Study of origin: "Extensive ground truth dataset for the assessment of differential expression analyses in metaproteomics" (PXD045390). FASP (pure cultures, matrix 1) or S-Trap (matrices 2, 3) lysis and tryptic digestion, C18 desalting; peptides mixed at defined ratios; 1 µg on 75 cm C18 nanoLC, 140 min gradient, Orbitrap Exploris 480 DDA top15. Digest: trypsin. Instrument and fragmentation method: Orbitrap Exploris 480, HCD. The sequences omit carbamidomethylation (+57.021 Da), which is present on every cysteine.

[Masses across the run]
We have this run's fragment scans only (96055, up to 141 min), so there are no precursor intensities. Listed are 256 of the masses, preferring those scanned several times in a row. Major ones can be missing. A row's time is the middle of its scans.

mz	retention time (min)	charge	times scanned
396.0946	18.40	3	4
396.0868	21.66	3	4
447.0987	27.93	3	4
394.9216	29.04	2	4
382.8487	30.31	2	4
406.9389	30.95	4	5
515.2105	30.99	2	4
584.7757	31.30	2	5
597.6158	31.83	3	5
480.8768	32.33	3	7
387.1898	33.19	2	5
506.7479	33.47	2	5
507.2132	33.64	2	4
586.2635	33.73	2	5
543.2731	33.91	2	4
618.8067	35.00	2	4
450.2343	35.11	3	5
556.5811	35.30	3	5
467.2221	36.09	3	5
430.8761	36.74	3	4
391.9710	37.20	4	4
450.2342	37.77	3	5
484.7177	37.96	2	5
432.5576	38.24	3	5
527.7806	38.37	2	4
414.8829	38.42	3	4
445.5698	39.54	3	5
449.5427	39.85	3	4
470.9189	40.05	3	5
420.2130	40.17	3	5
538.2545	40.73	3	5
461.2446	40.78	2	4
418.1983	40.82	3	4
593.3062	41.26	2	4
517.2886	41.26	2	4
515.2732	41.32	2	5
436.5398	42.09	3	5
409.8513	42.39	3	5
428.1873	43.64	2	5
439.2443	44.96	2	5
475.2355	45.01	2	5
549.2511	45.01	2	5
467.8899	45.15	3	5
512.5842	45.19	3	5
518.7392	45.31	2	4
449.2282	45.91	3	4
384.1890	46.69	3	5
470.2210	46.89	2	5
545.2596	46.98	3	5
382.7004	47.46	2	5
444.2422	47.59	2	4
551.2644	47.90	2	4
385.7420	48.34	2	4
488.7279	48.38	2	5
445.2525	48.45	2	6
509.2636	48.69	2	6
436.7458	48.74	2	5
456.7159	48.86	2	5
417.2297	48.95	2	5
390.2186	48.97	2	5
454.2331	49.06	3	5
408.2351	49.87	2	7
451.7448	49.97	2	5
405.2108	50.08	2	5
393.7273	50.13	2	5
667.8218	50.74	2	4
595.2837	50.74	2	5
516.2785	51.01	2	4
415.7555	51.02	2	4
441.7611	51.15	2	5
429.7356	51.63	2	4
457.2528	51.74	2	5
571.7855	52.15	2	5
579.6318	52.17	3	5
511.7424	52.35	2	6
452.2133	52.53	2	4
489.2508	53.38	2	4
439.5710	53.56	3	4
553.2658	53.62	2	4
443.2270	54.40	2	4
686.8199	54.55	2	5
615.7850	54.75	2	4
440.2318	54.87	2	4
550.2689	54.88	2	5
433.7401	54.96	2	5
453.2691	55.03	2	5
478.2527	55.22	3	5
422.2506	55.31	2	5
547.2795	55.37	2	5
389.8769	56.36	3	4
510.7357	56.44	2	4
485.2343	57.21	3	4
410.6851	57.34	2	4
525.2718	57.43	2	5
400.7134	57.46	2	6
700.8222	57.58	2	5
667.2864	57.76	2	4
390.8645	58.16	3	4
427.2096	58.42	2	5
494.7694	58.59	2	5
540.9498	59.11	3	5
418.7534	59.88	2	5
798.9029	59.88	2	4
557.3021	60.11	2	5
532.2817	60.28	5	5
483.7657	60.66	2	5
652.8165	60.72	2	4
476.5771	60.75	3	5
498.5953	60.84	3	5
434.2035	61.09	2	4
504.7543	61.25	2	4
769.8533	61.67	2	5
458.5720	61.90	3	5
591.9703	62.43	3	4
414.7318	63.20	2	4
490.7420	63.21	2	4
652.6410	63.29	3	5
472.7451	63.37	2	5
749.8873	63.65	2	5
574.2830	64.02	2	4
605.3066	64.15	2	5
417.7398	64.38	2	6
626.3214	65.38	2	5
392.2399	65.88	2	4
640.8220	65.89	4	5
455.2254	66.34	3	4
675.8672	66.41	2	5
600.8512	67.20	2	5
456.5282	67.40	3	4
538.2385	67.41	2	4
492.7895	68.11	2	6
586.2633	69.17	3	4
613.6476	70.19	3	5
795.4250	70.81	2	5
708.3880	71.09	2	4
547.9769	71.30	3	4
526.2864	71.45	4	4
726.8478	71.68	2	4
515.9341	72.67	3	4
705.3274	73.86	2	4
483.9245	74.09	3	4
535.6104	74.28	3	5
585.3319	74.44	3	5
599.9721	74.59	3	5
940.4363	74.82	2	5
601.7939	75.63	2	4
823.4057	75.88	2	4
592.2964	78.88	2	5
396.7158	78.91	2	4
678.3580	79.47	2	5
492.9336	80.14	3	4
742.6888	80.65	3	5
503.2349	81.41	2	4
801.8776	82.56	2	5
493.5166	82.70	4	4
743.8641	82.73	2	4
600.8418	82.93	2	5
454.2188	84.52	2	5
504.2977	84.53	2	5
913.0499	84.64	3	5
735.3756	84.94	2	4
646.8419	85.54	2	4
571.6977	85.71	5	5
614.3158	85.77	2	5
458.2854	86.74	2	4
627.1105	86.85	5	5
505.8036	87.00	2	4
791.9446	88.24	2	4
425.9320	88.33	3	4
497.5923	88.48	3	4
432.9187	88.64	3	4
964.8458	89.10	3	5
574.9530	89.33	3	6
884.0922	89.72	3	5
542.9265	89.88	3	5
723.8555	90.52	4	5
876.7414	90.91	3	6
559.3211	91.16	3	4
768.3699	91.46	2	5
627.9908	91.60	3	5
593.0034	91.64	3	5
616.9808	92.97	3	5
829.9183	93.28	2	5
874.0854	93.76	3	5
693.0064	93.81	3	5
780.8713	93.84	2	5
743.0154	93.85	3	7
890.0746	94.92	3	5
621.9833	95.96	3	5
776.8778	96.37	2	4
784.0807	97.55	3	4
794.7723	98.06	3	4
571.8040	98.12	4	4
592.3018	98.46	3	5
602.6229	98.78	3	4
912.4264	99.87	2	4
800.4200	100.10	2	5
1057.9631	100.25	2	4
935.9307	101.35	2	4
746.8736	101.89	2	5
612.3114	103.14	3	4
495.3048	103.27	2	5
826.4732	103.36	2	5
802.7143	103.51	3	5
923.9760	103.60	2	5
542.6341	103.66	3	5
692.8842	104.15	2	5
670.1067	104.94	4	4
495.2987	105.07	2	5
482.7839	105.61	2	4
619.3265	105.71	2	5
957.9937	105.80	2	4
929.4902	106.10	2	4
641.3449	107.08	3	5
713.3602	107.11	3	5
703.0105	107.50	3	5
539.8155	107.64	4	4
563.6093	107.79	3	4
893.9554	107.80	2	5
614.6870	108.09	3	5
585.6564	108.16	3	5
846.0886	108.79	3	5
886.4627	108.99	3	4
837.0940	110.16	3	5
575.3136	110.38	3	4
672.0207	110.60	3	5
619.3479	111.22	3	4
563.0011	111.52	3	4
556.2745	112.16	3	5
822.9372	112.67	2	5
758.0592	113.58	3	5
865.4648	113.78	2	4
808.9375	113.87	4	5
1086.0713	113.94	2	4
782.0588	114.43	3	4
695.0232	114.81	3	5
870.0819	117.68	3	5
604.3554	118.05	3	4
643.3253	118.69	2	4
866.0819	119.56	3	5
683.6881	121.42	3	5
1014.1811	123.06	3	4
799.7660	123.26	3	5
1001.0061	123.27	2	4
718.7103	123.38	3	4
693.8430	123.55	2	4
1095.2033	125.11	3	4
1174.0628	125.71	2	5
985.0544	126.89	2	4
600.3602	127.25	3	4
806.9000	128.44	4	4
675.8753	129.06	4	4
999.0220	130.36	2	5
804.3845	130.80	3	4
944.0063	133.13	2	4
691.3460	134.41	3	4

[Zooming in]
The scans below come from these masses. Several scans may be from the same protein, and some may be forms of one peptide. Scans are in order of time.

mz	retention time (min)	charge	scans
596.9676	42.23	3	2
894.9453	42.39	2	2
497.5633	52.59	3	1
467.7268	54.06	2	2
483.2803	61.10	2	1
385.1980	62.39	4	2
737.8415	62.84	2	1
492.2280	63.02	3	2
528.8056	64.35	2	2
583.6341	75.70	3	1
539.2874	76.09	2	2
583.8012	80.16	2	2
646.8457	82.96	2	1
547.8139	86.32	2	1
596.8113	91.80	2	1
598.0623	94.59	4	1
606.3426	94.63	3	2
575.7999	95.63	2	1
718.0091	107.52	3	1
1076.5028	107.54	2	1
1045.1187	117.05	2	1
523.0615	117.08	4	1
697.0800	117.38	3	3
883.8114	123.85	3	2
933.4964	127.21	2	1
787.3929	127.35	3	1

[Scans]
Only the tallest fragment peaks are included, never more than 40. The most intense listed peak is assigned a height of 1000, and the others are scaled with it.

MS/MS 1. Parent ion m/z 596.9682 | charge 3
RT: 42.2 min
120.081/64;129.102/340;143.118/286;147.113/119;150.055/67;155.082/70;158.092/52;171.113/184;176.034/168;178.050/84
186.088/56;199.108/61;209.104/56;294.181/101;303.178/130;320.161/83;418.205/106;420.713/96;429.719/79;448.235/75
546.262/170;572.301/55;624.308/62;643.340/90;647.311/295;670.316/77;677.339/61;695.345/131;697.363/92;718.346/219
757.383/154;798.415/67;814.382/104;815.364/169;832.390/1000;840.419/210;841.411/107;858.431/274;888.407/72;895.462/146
Labelled peaks:
a2 143.118
y1-NH3 158.092
b2 171.113
internal-AN 186.088
y3 303.178
y4 418.205
b9-H2O²⁺ 420.713
b9²⁺ 429.719
y5 546.262
b6 572.301
b7 643.340
y6 647.311
b14-H2O²⁺ 677.339
y7 718.346
b8 757.383
y8-H2O 814.382
y8-NH3 815.364
y8 832.390
b9-H2O 840.419
b9-NH3 841.411
b9 858.431
Potential peptides:
* GIGKDTANTVNATQDAGR	high
Protein: Entericidin (BA011_09595, A0A1B1C8C0, Rhizobium leguminosarum)
Looks chimeric with: AHSLNTAPTPTGGPNQPK/3 at m/z 596.64, with y1 147.113, b2 209.104, b6 624.308, b7 695.345, y7 697.363, y9 895.462

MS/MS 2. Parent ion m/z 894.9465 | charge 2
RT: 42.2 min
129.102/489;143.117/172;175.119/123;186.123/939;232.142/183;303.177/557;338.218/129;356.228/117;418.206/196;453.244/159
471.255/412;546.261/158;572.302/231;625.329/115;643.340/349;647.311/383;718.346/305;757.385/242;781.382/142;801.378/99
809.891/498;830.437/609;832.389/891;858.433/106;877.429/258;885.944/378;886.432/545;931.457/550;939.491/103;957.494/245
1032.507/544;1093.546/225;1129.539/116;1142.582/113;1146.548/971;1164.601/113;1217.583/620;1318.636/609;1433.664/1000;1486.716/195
The same neutral mass as scan 1, in a different charge state and at about the same time. Recurring here: that scan's b8, b9, y3, y4, y5, y6, y7 and y8.
Labelled peaks:
a2 143.117
y1 175.119
internal-GK 186.123
y2 232.142
y3 303.177
b4-H2O 338.218
b4 356.228
y4 418.206
b5-H2O 453.244
b5 471.255
y5 546.261
b6 572.302
b7-H2O 625.329
b7 643.340
y6 647.311
y7 718.346
b8 757.385
y15²⁺ 781.382
y16-NH3²⁺ 801.378
y16²⁺ 809.891
a9 830.437
y8 832.389
b9 858.433
parent-H2O²⁺ 885.944
parent-NH3²⁺ 886.432
y9 931.457
b10-H2O 939.491
b10 957.494
y10 1032.507
b12 1142.582
y11 1146.548
y12 1217.583
y13 1318.636
y14 1433.664
b15 1486.716
Potential peptides:
* GIGKDTANTVNATQDAGR	high
Protein: Entericidin (BA011_09595, A0A1B1C8C0, Rhizobium leguminosarum)

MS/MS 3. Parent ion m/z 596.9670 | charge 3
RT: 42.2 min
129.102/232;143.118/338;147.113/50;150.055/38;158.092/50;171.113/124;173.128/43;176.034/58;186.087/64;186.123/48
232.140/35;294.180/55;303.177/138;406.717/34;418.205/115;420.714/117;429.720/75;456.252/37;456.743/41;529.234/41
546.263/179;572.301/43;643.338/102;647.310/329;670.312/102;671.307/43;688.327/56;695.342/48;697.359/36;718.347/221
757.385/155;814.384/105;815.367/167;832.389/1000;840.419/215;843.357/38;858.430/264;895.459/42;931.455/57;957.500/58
The same neutral mass as scan 2, in a different charge state and at about the same time. The peaks in common include that scan's y2, y3, y4, y5, y6, y7, y8 and y9.
Labelled peaks:
a2 143.118
y1-NH3 158.092
b2 171.113
internal-AN 186.087
internal-GK 186.123
y2 232.140
y3 303.177
y4 418.205
b9-H2O²⁺ 420.714
b9²⁺ 429.720
y5-NH3 529.234
y5 546.263
b6 572.301
b7 643.338
y6 647.310
y7 718.347
b8 757.385
y8-H2O 814.384
y8-NH3 815.367
y8 832.389
b9-H2O 840.419
b9 858.430
y9 931.455
b10 957.500
Potential peptides:
* GIGKDTANTVNATQDAGR	high
Protein: Entericidin (BA011_09595, A0A1B1C8C0, Rhizobium leguminosarum)

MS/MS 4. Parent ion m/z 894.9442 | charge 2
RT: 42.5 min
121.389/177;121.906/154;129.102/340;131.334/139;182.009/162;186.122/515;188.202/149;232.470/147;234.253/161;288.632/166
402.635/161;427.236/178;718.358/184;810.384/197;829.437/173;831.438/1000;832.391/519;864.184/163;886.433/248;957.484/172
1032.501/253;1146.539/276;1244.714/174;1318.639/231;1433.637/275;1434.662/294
Same precursor as scan 2 and at about the same time. The peaks in common include scan 2's b10, y7, y8, y10, y11, y13 and y14.
Labelled peaks:
y7 718.358
y8 832.391
parent-NH3²⁺ 886.433
b10 957.484
y10 1032.501
y11 1146.539
y13 1318.639
y14 1433.637
Potential peptides:
* GIGKDTANTVNATQDAGR	fairly high
Protein: Entericidin (BA011_09595, A0A1B1C8C0, Rhizobium leguminosarum)

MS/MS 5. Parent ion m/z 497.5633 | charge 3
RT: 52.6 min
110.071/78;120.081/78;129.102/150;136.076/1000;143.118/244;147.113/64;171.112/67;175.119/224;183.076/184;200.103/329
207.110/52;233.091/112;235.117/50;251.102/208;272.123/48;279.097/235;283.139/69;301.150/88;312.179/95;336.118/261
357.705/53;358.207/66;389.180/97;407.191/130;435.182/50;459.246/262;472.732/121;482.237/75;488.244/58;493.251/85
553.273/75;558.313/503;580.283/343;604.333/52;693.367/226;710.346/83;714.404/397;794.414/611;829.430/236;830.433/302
Labelled peaks:
imm H 110.071
imm Y 136.076
a2 143.118
b2 171.112
y1 175.119
y8²⁺ 472.732
y4 482.237
y6 710.346
Potential peptides:
* GLM[Oxidation]NDPHLDGSYR	fairly high
Protein: Phospho-2-dehydro-3-deoxyheptonate aldolase (aroG, Q1MFU8, Rhizobium johnstonii)
Looks chimeric with: AQTLSFNGR/2 at m/z 497.26, with b2 200.103, b3 301.150, y4 493.251, y5 580.283, y6 693.367, y7 794.414

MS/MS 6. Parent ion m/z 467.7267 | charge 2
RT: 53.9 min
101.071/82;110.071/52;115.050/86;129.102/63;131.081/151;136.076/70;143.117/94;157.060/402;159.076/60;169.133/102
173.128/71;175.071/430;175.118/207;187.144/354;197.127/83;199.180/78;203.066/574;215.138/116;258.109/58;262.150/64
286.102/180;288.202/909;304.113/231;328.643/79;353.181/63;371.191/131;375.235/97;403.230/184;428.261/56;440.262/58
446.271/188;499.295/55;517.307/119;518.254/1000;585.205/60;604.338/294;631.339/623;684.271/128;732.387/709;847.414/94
Labelled peaks:
a2 175.071
y1 175.118
internal-TI-CO 187.144
internal-TI-H2O 197.127
b2 203.066
internal-TI 215.138
b3-H2O 286.102
y2 288.202
b3 304.113
y3 403.230
y4 518.254
y5 631.339
y6 732.387
y7 847.414
Potential peptides:
* SDTIDDLR	high
Protein: Phospho-2-dehydro-3-deoxyheptonate aldolase (aroG, Q1MFU8, Rhizobium johnstonii)
Looks chimeric with: TGEHCVLSAAISR/3 at m/z 467.57, with b2 159.076, y2 262.150, y3 375.235, y4 446.271, y5 517.307, b5 585.205, y6 604.338, b6 684.271

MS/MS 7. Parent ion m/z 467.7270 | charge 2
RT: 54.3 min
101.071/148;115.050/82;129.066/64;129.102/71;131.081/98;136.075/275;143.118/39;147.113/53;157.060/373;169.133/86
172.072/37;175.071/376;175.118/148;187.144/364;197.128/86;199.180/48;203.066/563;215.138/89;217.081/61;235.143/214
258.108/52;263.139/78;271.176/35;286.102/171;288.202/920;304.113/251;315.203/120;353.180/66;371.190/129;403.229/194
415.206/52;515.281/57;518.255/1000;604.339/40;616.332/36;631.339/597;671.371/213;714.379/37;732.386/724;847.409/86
Same precursor as scan 6 and at about the same time. Recurring here: that scan's b3, y1, y2, y3, y4, y5, y6 and y7.
Labelled peaks:
a2 175.071
y1 175.118
internal-TI-CO 187.144
internal-TI-H2O 197.128
b2 203.066
internal-TI 215.138
internal-DT 217.081
y2-NH3 271.176
b3-H2O 286.102
y2 288.202
b3 304.113
y3 403.229
y7-H2O²⁺ 415.206
y4 518.255
y5 631.339
y6-H2O 714.379
y6 732.386
y7 847.409
Potential peptides:
* SDTIDDLR	high
Protein: Phospho-2-dehydro-3-deoxyheptonate aldolase (aroG, Q1MFU8, Rhizobium johnstonii)

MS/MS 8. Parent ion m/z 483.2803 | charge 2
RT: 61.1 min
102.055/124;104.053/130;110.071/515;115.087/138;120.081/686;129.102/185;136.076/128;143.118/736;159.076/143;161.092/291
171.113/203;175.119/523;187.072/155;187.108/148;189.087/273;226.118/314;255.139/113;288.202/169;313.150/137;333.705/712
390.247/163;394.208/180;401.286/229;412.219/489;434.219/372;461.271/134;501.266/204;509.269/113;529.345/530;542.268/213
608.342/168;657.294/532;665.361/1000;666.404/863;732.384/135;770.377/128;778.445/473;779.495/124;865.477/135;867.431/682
Labelled peaks:
imm H 110.071
a2 159.076
y1 175.119
b2 187.072
y2 288.202
y5²⁺ 333.705
y6²⁺ 390.247
y3 401.286
y4 529.345
y5 666.404
y6 779.495
Potential peptides:
* ADLHQLLR	low
* DAIHQILR	low

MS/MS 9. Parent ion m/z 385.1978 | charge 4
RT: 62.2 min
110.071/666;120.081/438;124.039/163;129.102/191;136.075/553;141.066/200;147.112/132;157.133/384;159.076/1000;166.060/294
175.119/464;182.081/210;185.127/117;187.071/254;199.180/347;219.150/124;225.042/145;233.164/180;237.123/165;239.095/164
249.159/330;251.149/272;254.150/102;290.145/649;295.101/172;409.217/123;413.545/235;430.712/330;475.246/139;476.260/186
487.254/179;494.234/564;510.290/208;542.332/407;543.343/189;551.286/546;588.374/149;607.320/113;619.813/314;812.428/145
Labelled peaks:
imm H 110.071
internal-AI-CO 157.133
a2 159.076
y1 175.119
internal-AI 185.127
b2 187.071
internal-IH 251.149
y2 290.145
y10³⁺ 413.545
y7²⁺ 430.712
y8²⁺ 487.254
y9²⁺ 551.286
y10²⁺ 619.813
Potential peptides:
* DAIHQILRGEDDR	high
Protein: Phospho-2-dehydro-3-deoxyheptonate aldolase (aroG, Q1MFU8, Rhizobium johnstonii)

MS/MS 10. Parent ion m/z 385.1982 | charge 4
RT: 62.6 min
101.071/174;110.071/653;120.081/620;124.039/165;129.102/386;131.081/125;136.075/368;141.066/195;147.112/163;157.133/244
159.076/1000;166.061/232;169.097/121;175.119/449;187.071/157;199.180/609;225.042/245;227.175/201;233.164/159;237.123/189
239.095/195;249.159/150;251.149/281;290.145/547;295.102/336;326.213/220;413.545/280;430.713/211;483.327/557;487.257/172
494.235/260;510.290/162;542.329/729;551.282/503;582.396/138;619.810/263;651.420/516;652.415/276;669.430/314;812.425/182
The same precursor as scan 9 and at about the same time. The peaks in common include scan 9's b2, y1, y2, y7²⁺, y8²⁺, y9²⁺, y10²⁺ and y10³⁺.
Labelled peaks:
imm Q 101.071
imm H 110.071
a2 159.076
y1 175.119
b2 187.071
y2 290.145
y10³⁺ 413.545
y7²⁺ 430.713
y8²⁺ 487.257
y9²⁺ 551.282
y10²⁺ 619.810
Potential peptides:
* DAIHQILRGEDDR	high
Protein: Phospho-2-dehydro-3-deoxyheptonate aldolase (aroG, Q1MFU8, Rhizobium johnstonii)

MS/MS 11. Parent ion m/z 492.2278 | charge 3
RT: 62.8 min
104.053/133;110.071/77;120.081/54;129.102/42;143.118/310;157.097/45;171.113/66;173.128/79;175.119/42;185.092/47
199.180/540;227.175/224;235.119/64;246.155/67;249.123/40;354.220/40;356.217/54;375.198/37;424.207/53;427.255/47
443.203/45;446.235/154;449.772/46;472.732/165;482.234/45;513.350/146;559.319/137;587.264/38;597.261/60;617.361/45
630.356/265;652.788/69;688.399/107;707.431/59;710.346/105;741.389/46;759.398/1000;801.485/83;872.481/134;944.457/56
Against scan 5, this peptide measures about 16.01 Da lighter. The peaks in common include that scan's b2, y1, y4, y6 and y8²⁺.
Labelled peaks:
imm M 104.053
imm H 110.071
a2 143.118
b2 171.113
y1 175.119
y7²⁺ 424.207
y8²⁺ 472.732
y4 482.234
y10²⁺ 587.264
y5 597.261
y11²⁺ 652.788
y6 710.346
y8 944.457
Potential peptides:
* GLMNDPHLDGSYR	high
Protein: Phospho-2-dehydro-3-deoxyheptonate aldolase (aroG, Q1MFU8, Rhizobium johnstonii)

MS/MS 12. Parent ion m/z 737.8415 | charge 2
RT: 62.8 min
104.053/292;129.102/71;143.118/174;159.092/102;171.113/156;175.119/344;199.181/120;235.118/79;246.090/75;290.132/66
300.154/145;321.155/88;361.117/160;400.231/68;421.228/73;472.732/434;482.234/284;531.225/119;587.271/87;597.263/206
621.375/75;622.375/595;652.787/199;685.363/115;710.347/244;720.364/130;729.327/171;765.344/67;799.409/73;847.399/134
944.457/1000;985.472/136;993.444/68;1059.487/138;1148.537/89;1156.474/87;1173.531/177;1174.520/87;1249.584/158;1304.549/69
The same neutral mass as scan 11, at another charge and at about the same time. Shared peaks include scan 11's y1, y4, y5, y6, y8, y8²⁺, y10²⁺ and y11²⁺.
Labelled peaks:
imm M 104.053
a2 143.118
b2 171.113
y1 175.119
internal-PH 235.118
internal-MN 246.090
y2-NH3 321.155
internal-MND 361.117
y8²⁺ 472.732
y4 482.234
b5 531.225
y10²⁺ 587.271
y5 597.263
y11²⁺ 652.787
y6 710.347
parent-NH3²⁺ 729.327
b7 765.344
y7 847.399
y8 944.457
b9 993.444
y9 1059.487
y10 1173.531
Potential peptides:
* GLMNDPHLDGSYR	high
Protein: Phospho-2-dehydro-3-deoxyheptonate aldolase (aroG, Q1MFU8, Rhizobium johnstonii)
Looks chimeric with: IITYGENPQADVR/2 at m/z 738.38, with y6 685.363, y7 799.409, y9 985.472, y10 1148.537, y11 1249.584

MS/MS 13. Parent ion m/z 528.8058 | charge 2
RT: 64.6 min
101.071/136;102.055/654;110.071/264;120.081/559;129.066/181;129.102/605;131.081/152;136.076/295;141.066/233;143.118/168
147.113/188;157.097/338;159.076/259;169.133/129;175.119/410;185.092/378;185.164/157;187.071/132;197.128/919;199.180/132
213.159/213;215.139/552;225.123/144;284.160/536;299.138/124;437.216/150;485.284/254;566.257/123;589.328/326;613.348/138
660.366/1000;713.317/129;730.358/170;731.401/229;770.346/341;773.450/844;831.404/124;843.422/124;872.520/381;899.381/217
Labelled peaks:
imm E 102.055
a2 157.097
y1 175.119
b2 185.092
b3 284.160
y9²⁺ 485.284
y5 589.328
y6 660.366
y7 773.450
y8 872.520
Potential peptides:
* SPVIAAETLR	high
Protein: tRNA (cytidine/uridine-2'-O-)-methyltransferase TrmJ (trmJ, Q1MG07, Rhizobium johnstonii)

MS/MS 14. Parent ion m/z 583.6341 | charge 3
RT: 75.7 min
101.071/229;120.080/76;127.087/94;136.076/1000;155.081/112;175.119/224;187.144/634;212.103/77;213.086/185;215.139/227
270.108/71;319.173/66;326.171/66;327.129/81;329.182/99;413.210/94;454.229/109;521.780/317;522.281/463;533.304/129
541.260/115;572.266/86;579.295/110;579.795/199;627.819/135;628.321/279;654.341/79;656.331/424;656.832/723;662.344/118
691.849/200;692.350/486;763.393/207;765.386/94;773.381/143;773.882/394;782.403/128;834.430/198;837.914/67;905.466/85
Labelled peaks: no assignments
Potential peptides: unidentified
A peptide near this m/z would explain some peaks: QADGTVVATAATETIGSR/3 at m/z 583.30, with y1 175.119, y3 319.173, y5 533.304, b6 572.266, y6 662.344, y7 763.393, y8 834.430, y9 905.466

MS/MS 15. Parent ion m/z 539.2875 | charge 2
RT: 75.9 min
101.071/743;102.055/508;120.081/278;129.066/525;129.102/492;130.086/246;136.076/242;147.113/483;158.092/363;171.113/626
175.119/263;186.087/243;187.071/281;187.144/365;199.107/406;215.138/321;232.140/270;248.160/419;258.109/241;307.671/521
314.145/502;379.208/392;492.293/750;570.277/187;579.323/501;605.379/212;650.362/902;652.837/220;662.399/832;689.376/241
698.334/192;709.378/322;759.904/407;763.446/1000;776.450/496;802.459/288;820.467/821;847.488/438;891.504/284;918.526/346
Labelled peaks:
a2 101.071
imm E 102.055
imm F 120.081
b2 129.066
y1-NH3 158.092
internal-GI 171.113
y1 175.119
internal-GE 187.071
y2 232.140
b3 258.109
y3 379.208
y4 492.293
y5 605.379
y6 662.399
y7 763.446
y8-H2O 802.459
y8 820.467
Potential peptides:
* AGEGTGILFGR	high
Protein: tRNA (cytidine/uridine-2'-O-)-methyltransferase TrmJ (trmJ, Q1MG07, Rhizobium johnstonii)
Looks chimeric with: NAQIAGFLSR/2 at m/z 538.80, with b2 186.087, b3 314.145, y5 579.323, y6 650.362, y8 891.504

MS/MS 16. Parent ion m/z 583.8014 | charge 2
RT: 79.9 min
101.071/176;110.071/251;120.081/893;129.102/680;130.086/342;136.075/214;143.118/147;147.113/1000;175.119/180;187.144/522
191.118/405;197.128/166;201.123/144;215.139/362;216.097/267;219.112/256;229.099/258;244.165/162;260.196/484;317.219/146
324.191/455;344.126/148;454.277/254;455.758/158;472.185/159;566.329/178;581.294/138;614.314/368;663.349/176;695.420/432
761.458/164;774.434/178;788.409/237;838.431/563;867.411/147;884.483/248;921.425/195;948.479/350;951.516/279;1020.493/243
Labelled peaks:
imm F 120.081
y1 175.119
a2 191.118
b2 219.112
y5 663.349
y8-CH4SO 884.483
y8 948.479
Potential peptides:
* FAGDLEIVM[Oxidation]R	low
* FAGDIEIVM[Oxidation]R	low
Protein: Phospho-2-dehydro-3-deoxyheptonate aldolase (aroG, Q1MFU8, Rhizobium johnstonii)

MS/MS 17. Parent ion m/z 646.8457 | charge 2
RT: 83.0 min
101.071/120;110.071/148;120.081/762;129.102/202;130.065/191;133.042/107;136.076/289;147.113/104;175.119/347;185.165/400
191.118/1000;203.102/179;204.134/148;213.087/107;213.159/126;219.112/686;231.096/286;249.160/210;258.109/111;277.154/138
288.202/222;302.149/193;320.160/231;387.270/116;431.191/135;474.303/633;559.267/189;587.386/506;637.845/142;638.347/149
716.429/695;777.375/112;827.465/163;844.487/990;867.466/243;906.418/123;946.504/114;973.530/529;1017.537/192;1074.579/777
Labelled peaks:
imm Q 101.071
imm F 120.081
y1 175.119
internal-VL-CO 185.165
a2 191.118
internal-TE-CO 203.102
internal-TE-H2O 213.087
internal-VL 213.159
b2 219.112
internal-TE 231.096
internal-EQ 258.109
y2 288.202
b3-H2O 302.149
b3 320.160
y3 387.270
b4-H2O 431.191
y4 474.303
y5 587.386
parent-H2O²⁺ 637.845
parent-H2O²⁺+i 638.347
y6 716.429
y7-NH3 827.465
y7 844.487
b8 906.418
y8 973.530
y9 1074.579
Potential peptides:
* AFTEQEISVLR	high
Protein: tRNA (cytidine/uridine-2'-O-)-methyltransferase TrmJ (trmJ, Q1MG07, Rhizobium johnstonii)

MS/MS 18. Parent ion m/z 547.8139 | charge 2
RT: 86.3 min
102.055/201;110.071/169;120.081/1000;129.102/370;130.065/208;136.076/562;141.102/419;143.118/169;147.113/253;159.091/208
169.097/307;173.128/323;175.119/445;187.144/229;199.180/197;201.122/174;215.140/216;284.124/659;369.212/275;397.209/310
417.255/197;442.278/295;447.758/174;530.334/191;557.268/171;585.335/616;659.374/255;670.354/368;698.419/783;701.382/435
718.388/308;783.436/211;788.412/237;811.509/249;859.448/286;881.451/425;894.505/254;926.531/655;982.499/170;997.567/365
Labelled peaks:
imm E 102.055
a2 141.102
b2 169.097
y1 175.119
b3 284.124
a4 369.212
b4 397.209
y5 585.335
y6 698.419
y7 811.509
y8 926.531
y9 997.567
Potential peptides:
* PADIIAEIPR	high
Protein: Phospho-2-dehydro-3-deoxyheptonate aldolase (aroG, Q1MFU8, Rhizobium johnstonii)

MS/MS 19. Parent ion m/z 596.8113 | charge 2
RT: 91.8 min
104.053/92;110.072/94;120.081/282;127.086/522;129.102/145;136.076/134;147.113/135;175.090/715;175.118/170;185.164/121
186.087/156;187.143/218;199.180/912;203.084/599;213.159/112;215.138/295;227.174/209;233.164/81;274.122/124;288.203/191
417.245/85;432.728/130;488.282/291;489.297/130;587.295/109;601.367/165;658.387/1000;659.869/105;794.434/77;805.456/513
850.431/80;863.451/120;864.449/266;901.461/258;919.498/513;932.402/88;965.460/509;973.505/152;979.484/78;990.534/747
Labelled peaks:
imm M 104.053
imm F 120.081
a2 175.090
y1 175.118
internal-AN 186.087
b2 203.084
b3 274.122
y2 288.203
y3 417.245
y4 488.282
y5 601.367
y6 658.387
y7 805.456
y8 919.498
y9-NH3 973.505
y9 990.534
Potential peptides:
* AMANFGLAELR	high
Protein: tRNA (cytidine/uridine-2'-O-)-methyltransferase TrmJ (trmJ, Q1MG07, Rhizobium johnstonii)

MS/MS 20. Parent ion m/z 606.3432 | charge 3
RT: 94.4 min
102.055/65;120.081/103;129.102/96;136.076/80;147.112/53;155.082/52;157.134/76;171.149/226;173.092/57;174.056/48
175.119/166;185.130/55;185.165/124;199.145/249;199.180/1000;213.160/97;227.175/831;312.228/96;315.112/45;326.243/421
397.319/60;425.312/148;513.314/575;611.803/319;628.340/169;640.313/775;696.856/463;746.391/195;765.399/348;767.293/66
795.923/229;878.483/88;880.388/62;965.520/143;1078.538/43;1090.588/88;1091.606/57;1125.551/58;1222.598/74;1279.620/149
Labelled peaks:
internal-GP 155.082
internal-VV-CO 171.149
y1 175.119
internal-IV-CO 185.165
internal-VV 199.145
a2 199.180
internal-IV 213.160
b2 227.175
internal-IVV 312.228
internal-GPC 315.112
b3 326.243
a4 397.319
b4 425.312
y5 513.314
y11²⁺ 611.803
y6 628.340
y12²⁺ 640.313
y13²⁺ 696.856
y14²⁺ 746.391
y7 765.399
y15²⁺ 795.923
y8 878.483
y9 965.520
y10 1125.551
y11 1222.598
y12 1279.620
Potential peptides:
* LIVVIGPCSIHDPVAAR	high
Protein: Phospho-2-dehydro-3-deoxyheptonate aldolase (aroG, Q1MFU8, Rhizobium johnstonii)

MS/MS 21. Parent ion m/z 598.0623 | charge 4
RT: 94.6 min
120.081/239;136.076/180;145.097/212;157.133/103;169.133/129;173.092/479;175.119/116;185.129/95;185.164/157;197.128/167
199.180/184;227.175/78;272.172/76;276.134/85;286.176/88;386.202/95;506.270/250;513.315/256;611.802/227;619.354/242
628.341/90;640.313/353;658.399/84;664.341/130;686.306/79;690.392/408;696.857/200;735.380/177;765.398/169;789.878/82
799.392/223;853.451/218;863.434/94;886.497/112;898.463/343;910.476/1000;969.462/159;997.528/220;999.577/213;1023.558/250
Against scan 20, this peptide measures about 572.21 Da heavier. The peaks in common include that scan's y1, y5, y6, y7, y11²⁺, y12²⁺ and y13²⁺. Shifted by that mass: that scan's b2 to 799.392 (b7 here), b3 to 898.463 (b8 here), b4 to 997.528 (b9 here).
Labelled peaks:
y1 175.119
y5 513.315
y11²⁺ 611.802
y6 628.341
y12²⁺ 640.313
b6 686.306
y13²⁺ 696.857
y7 765.398
b7 799.392
b8 898.463
b9 997.528
Potential peptides:
* GEDDRLIVVIGPCSIHDPVAAR	fairly high
Protein: Phospho-2-dehydro-3-deoxyheptonate aldolase (aroG, Q1MFU8, Rhizobium johnstonii)
Looks chimeric with: TAIGYALSFPR/2 at m/z 598.32, with b2 173.092, y2 272.172, b3 286.176, y4 506.270, y5 619.354, y6 690.392, y7 853.451, y8 910.476, y9 1023.558

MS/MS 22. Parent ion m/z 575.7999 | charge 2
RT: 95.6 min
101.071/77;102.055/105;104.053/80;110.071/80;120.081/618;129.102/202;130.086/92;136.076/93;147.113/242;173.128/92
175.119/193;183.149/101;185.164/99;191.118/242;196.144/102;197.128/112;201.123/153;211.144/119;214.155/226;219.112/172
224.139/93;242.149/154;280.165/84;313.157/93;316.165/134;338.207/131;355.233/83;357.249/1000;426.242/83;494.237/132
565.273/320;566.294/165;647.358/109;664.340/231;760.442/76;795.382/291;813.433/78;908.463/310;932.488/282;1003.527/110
Labelled peaks:
imm E 102.055
imm M 104.053
imm F 120.081
y1 175.119
a2 191.118
b2 219.112
y5 647.358
y6 760.442
y8 932.488
y9 1003.527
Potential peptides:
* FAGDLEIVMR	low
* FAGDIEIVMR	low
Protein: Phospho-2-dehydro-3-deoxyheptonate aldolase (aroG, Q1MFU8, Rhizobium johnstonii)

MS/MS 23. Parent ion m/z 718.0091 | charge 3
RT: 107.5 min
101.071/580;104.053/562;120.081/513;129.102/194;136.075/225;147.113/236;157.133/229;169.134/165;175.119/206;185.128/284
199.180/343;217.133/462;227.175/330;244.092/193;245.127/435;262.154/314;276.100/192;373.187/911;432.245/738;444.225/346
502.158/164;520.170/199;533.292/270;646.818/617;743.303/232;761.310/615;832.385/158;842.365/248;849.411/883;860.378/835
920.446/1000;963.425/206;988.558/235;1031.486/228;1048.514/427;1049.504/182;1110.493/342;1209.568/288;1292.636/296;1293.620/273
Labelled peaks:
imm Q 101.071
imm M 104.053
imm F 120.081
y1-H2O 129.102
y1 147.113
internal-PF-CO 217.133
internal-PF 245.127
b3 276.100
internal-PFQ 373.187
y4 432.245
internal-PFQA 444.225
b5-H2O 502.158
b5 520.170
y5 533.292
y12²⁺ 646.818
b8-H2O 743.303
b8 761.310
y8-NH3 832.385
b9-H2O 842.365
y8 849.411
b9 860.378
y9 920.446
y10-NH3 1031.486
y10 1048.514
y12 1292.636
Potential peptides:
* SGMEDLGAVPFQAMGQTPSTK	high
Protein: tRNA (cytidine/uridine-2'-O-)-methyltransferase TrmJ (trmJ, Q1MG07, Rhizobium johnstonii)

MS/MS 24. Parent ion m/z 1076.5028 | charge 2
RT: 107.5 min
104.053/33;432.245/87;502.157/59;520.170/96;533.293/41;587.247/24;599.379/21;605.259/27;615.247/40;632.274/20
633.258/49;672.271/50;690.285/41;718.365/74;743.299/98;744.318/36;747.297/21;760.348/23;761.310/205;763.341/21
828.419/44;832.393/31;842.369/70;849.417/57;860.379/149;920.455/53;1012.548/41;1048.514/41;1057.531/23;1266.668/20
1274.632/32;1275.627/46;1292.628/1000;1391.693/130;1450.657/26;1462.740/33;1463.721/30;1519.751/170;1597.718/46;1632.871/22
The same neutral mass as scan 23, at another charge and at about the same time. Recurring here: that scan's b8, b9, y4, y5, y8, y9, y10 and y12.
Labelled peaks:
imm M 104.053
y4 432.245
b5-H2O 502.157
b5 520.170
y5 533.293
a6 605.259
b6-H2O 615.247
b6 633.258
b7-H2O 672.271
b7 690.285
y7 718.365
b8-H2O 743.299
b8 761.310
y8-NH3 832.393
b9-H2O 842.369
y8 849.417
b9 860.379
y9 920.455
y10 1048.514
y12-H2O 1274.632
y12-NH3 1275.627
y12 1292.628
y13 1391.693
y14 1462.740
y15 1519.751
y16 1632.871
Potential peptides:
* SGMEDLGAVPFQAMGQTPSTK	high
Protein: tRNA (cytidine/uridine-2'-O-)-methyltransferase TrmJ (trmJ, Q1MG07, Rhizobium johnstonii)

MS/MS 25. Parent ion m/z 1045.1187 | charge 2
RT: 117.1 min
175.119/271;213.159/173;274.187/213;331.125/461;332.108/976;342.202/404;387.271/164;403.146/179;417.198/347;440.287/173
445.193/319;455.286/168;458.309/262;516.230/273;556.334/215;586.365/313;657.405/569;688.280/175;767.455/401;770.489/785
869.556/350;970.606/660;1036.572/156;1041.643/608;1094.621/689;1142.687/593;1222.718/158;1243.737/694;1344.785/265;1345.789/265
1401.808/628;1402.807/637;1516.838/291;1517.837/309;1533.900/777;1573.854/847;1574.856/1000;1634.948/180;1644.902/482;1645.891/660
Labelled peaks:
y1 175.119
b2 213.159
b3 342.202
internal-PLTK 440.287
b4 455.286
b5 556.334
y14²⁺ 767.455
y10 1094.621
y11 1222.718
y14 1533.900
y15 1634.948
Potential peptides:
* IVEITPLTKPADIIAEIPR	fairly high
Protein: Phospho-2-dehydro-3-deoxyheptonate aldolase (aroG, Q1MFU8, Rhizobium johnstonii)
Looks chimeric with: TNDIAGDGTTTATVLAQAIVR/2 at m/z 1044.55, with y2 274.187, b3 331.125, y3 387.271, y4 458.309, y5 586.365, y6 657.405, y7 770.489, y8 869.556, y9 970.606, y10 1041.643, y11 1142.687, y12 1243.737, y13 1344.785, y14 1401.808, y15 1516.838, y16 1573.854, y17 1644.902

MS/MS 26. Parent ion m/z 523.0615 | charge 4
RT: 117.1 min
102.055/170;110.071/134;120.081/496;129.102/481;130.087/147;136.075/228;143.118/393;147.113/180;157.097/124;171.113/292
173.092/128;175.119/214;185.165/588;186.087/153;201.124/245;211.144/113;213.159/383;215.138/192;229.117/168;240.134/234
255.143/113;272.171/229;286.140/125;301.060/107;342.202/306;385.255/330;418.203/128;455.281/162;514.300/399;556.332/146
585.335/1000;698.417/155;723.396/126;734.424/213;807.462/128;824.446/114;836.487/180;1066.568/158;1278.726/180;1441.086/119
Same neutral mass as scan 25, in a different charge state and at about the same time. Recurring here: scan 25's b2, b3, b4, b5 and y1.
Labelled peaks:
imm E 102.055
y1 175.119
a2 185.165
internal-VE-CO 201.124
internal-PL 211.144
b2 213.159
internal-IT 215.138
internal-VE 229.117
y2-NH3 255.143
y2 272.171
b3 342.202
y3 385.255
b4 455.281
y4 514.300
b5 556.332
y5 585.335
y6 698.417
b12 1278.726
Potential peptides:
* IVEITPLTKPADIIAEIPR	high
Protein: Phospho-2-dehydro-3-deoxyheptonate aldolase (aroG, Q1MFU8, Rhizobium johnstonii)

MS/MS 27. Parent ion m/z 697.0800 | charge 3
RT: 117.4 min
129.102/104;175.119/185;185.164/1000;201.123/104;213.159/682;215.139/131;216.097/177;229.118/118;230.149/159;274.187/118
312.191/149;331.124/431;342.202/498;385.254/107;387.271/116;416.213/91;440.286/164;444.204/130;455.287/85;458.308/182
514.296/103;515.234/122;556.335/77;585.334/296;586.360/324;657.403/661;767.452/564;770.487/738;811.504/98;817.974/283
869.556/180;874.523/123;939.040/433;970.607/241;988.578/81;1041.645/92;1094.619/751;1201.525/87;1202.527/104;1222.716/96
Same neutral mass as scan 26, in a different charge state and at about the same time. The peaks in common include scan 26's b2, b3, b4, b5, y1, y3, y4 and y5.
Labelled peaks:
y1 175.119
a2 185.164
internal-VE-CO 201.123
b2 213.159
internal-IT 215.139
internal-VE 229.118
internal-TK 230.149
internal-ITP 312.191
b3 342.202
y3 385.254
internal-PLTK 440.286
b4 455.287
y4 514.296
b5 556.335
y5 585.334
y14²⁺ 767.452
y7 811.504
y15²⁺ 817.974
y16²⁺ 874.523
y17²⁺ 939.040
y18²⁺ 988.578
y10 1094.619
y11 1222.716
Potential peptides:
* IVEITPLTKPADIIAEIPR	high
Protein: Phospho-2-dehydro-3-deoxyheptonate aldolase (aroG, Q1MFU8, Rhizobium johnstonii)
Looks chimeric with: TNDIAGDGTTTATVLAQAIVR/3 at m/z 696.70, with b2 216.097, y2 274.187, b3 331.124, y3 387.271, y4 458.308, y6 657.403, y7 770.487, y8 869.556, y9 970.607, y10 1041.645

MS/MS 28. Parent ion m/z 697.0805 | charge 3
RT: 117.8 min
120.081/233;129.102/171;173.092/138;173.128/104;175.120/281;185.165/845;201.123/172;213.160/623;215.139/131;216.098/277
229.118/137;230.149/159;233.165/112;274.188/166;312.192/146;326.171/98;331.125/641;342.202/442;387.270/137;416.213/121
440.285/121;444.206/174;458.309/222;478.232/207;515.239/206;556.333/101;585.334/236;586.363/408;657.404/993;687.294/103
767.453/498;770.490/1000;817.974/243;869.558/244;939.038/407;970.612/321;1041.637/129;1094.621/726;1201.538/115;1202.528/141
Same precursor as scan 27 and at about the same time. Shared peaks include that scan's b3, b5, y1, y5, y10, y14²⁺, y15²⁺ and y17²⁺.
Labelled peaks:
y1 175.120
a2 185.165
b2 213.160
internal-ITP 312.192
b3 342.202
internal-PLTK 440.285
b5 556.333
y5 585.334
y14²⁺ 767.453
y15²⁺ 817.974
y17²⁺ 939.038
y10 1094.621
Potential peptides:
* IVEITPLTKPADIIAEIPR	fairly high
Protein: Phospho-2-dehydro-3-deoxyheptonate aldolase (aroG, Q1MFU8, Rhizobium johnstonii)
Looks chimeric with: TNDIAGDGTTTATVLAQAIVR/3 at m/z 696.70, with b2 216.098, y2 274.188, b3 331.125, y3 387.270, b4 444.206, y4 458.309, y5 586.363, y6 657.404, b7 687.294, y7 770.490, y8 869.558, y10 1041.637

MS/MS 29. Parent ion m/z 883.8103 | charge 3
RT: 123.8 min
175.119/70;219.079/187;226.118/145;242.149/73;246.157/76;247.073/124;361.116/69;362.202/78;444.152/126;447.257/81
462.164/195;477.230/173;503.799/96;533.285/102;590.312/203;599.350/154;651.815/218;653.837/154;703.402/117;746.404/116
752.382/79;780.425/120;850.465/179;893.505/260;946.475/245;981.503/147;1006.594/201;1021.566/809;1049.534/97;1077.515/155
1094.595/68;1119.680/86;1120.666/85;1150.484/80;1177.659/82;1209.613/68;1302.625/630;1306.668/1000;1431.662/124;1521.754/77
Labelled peaks:
y1 175.119
internal-GPA 226.118
b2 242.149
y2 246.157
y5 533.285
y12²⁺ 651.815
b8 780.425
b9 893.505
y9 946.475
b10 1006.594
y10 1077.515
b11 1119.680
y12 1302.625
y13 1431.662
Potential peptides:
* QLLAEGPAIILVEPQMGENIGMVAR	high
Protein: tRNA (cytidine/uridine-2'-O-)-methyltransferase TrmJ (trmJ, Q1MG07, Rhizobium johnstonii)
Looks chimeric with: DMGGTPDLMFIIDTNK/2 at m/z 884.43, with b2 247.073, b4 361.116, y3 362.202, b5 462.164, y4 477.230, y5 590.312, y7 850.465, y8 981.503, y9 1094.595, y10 1209.613, y11 1306.668, y14 1521.754

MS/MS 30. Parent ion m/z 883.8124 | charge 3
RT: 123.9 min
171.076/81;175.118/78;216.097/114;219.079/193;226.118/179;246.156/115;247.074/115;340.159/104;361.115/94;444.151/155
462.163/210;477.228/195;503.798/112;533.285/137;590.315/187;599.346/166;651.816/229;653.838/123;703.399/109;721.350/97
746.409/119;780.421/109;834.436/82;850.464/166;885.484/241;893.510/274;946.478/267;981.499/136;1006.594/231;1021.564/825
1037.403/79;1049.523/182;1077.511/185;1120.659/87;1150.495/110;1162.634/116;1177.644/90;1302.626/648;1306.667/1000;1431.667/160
Same precursor as scan 29 and at about the same time. Recurring here: that scan's y1, y2, y5, y9, y10, y12, y12²⁺ and y13.
Labelled peaks:
y1 175.118
internal-GPA 226.118
y2 246.156
y5 533.285
y12²⁺ 651.816
b8 780.421
b9 893.510
y9 946.478
b10 1006.594
y10 1077.511
y12 1302.626
y13 1431.667
Potential peptides:
* QLLAEGPAIILVEPQMGENIGMVAR	fairly high
Protein: tRNA (cytidine/uridine-2'-O-)-methyltransferase TrmJ (trmJ, Q1MG07, Rhizobium johnstonii)
Looks chimeric with: DMGGTPDLMFIIDTNK/2 at m/z 884.43, with b2 247.074, b4 361.115, b5 462.163, y4 477.228, y5 590.315, y6 703.399, y7 850.464, y8 981.499, y11 1306.667

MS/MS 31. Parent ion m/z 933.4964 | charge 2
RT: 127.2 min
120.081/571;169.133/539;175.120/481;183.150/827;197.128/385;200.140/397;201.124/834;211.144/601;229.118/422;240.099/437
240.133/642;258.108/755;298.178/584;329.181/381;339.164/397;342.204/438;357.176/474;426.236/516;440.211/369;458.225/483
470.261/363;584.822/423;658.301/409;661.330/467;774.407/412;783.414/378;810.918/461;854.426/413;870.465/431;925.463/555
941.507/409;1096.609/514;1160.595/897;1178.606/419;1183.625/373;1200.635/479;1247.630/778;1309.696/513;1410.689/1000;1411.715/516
Labelled peaks: no assignments
Potential peptides: not identified

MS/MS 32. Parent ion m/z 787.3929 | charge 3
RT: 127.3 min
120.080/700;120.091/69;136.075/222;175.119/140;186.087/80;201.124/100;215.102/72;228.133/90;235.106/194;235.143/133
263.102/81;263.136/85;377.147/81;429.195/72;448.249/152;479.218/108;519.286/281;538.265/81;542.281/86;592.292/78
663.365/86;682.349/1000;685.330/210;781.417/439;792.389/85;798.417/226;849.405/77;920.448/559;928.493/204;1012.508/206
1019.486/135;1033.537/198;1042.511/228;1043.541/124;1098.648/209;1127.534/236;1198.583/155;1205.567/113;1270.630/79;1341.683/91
Labelled peaks:
imm F 120.080
imm Y 136.075
y1 175.119
internal-LN 228.133
internal-YA 235.106
a2 235.143
b2 263.136
y4 448.249
b4 479.218
y5 519.286
b5 592.292
y6 682.349
y7 781.417
b7 849.405
b8 920.448
y8 928.493
b9 1019.486
y9 1042.511
b11 1205.567
y11 1270.630
y12 1341.683
Potential peptides:
* VYDTLEQAVADLNFVYATTAR	high
Protein: tRNA (cytidine/uridine-2'-O-)-methyltransferase TrmJ (trmJ, Q1MG07, Rhizobium johnstonii)

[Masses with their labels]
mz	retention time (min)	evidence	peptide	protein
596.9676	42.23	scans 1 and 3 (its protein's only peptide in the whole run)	GIGKDTANTVNATQDAGR	Entericidin (A0A1B1C8C0) (rests on one peptide)
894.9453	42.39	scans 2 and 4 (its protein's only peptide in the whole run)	GIGKDTANTVNATQDAGR	Entericidin (A0A1B1C8C0) (rests on one peptide)
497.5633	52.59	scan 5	GLM[Oxidation]NDPHLDGSYR	aroG
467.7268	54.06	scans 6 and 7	SDTIDDLR	aroG
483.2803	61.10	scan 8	ADLHQLLR (only a guess)	-
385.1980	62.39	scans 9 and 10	DAIHQILRGEDDR	aroG
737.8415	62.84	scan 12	GLMNDPHLDGSYR	aroG
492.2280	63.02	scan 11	GLMNDPHLDGSYR	aroG
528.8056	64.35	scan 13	SPVIAAETLR	trmJ
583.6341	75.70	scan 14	unknown	-
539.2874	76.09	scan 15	AGEGTGILFGR	trmJ
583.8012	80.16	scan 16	FAGDLEIVM[Oxidation]R (I or L uncertain)	aroG
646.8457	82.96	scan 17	AFTEQEISVLR	trmJ
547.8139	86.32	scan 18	PADIIAEIPR	aroG
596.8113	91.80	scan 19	AMANFGLAELR	trmJ
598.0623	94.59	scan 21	GEDDRLIVVIGPCSIHDPVAAR	aroG
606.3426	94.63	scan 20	LIVVIGPCSIHDPVAAR	aroG
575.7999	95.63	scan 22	FAGDLEIVMR (I or L uncertain)	aroG
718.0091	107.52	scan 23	SGMEDLGAVPFQAMGQTPSTK	trmJ
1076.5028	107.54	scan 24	SGMEDLGAVPFQAMGQTPSTK	trmJ
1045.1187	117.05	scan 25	IVEITPLTKPADIIAEIPR	aroG
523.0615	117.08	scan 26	IVEITPLTKPADIIAEIPR	aroG
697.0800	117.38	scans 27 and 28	IVEITPLTKPADIIAEIPR	aroG
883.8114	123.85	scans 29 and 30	QLLAEGPAIILVEPQMGENIGMVAR	trmJ
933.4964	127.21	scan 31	unknown	-
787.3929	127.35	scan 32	VYDTLEQAVADLNFVYATTAR	trmJ

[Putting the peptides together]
- Scans 5, 6, 7, 9, 10, 11, 12, 16, 18, 20, 21, 22, 25, 26, 27 and 28: 8 peptides of Phospho-2-dehydro-3-deoxyheptonate aldolase (aroG, Q1MFU8, Rhizobium johnstonii). These scans cover residues 2-28, 41-70, 83-92 and 106-118 of its 353 residues.
- Scans 13, 15, 17, 19, 23, 24, 29, 30 and 32: 7 peptides of tRNA (cytidine/uridine-2'-O-)-methyltransferase TrmJ (trmJ, Q1MG07, Rhizobium johnstonii). These scans cover residues 9-44, 73-93, 103-112, 117-127, 171-191 and 232-242 of its 276 residues.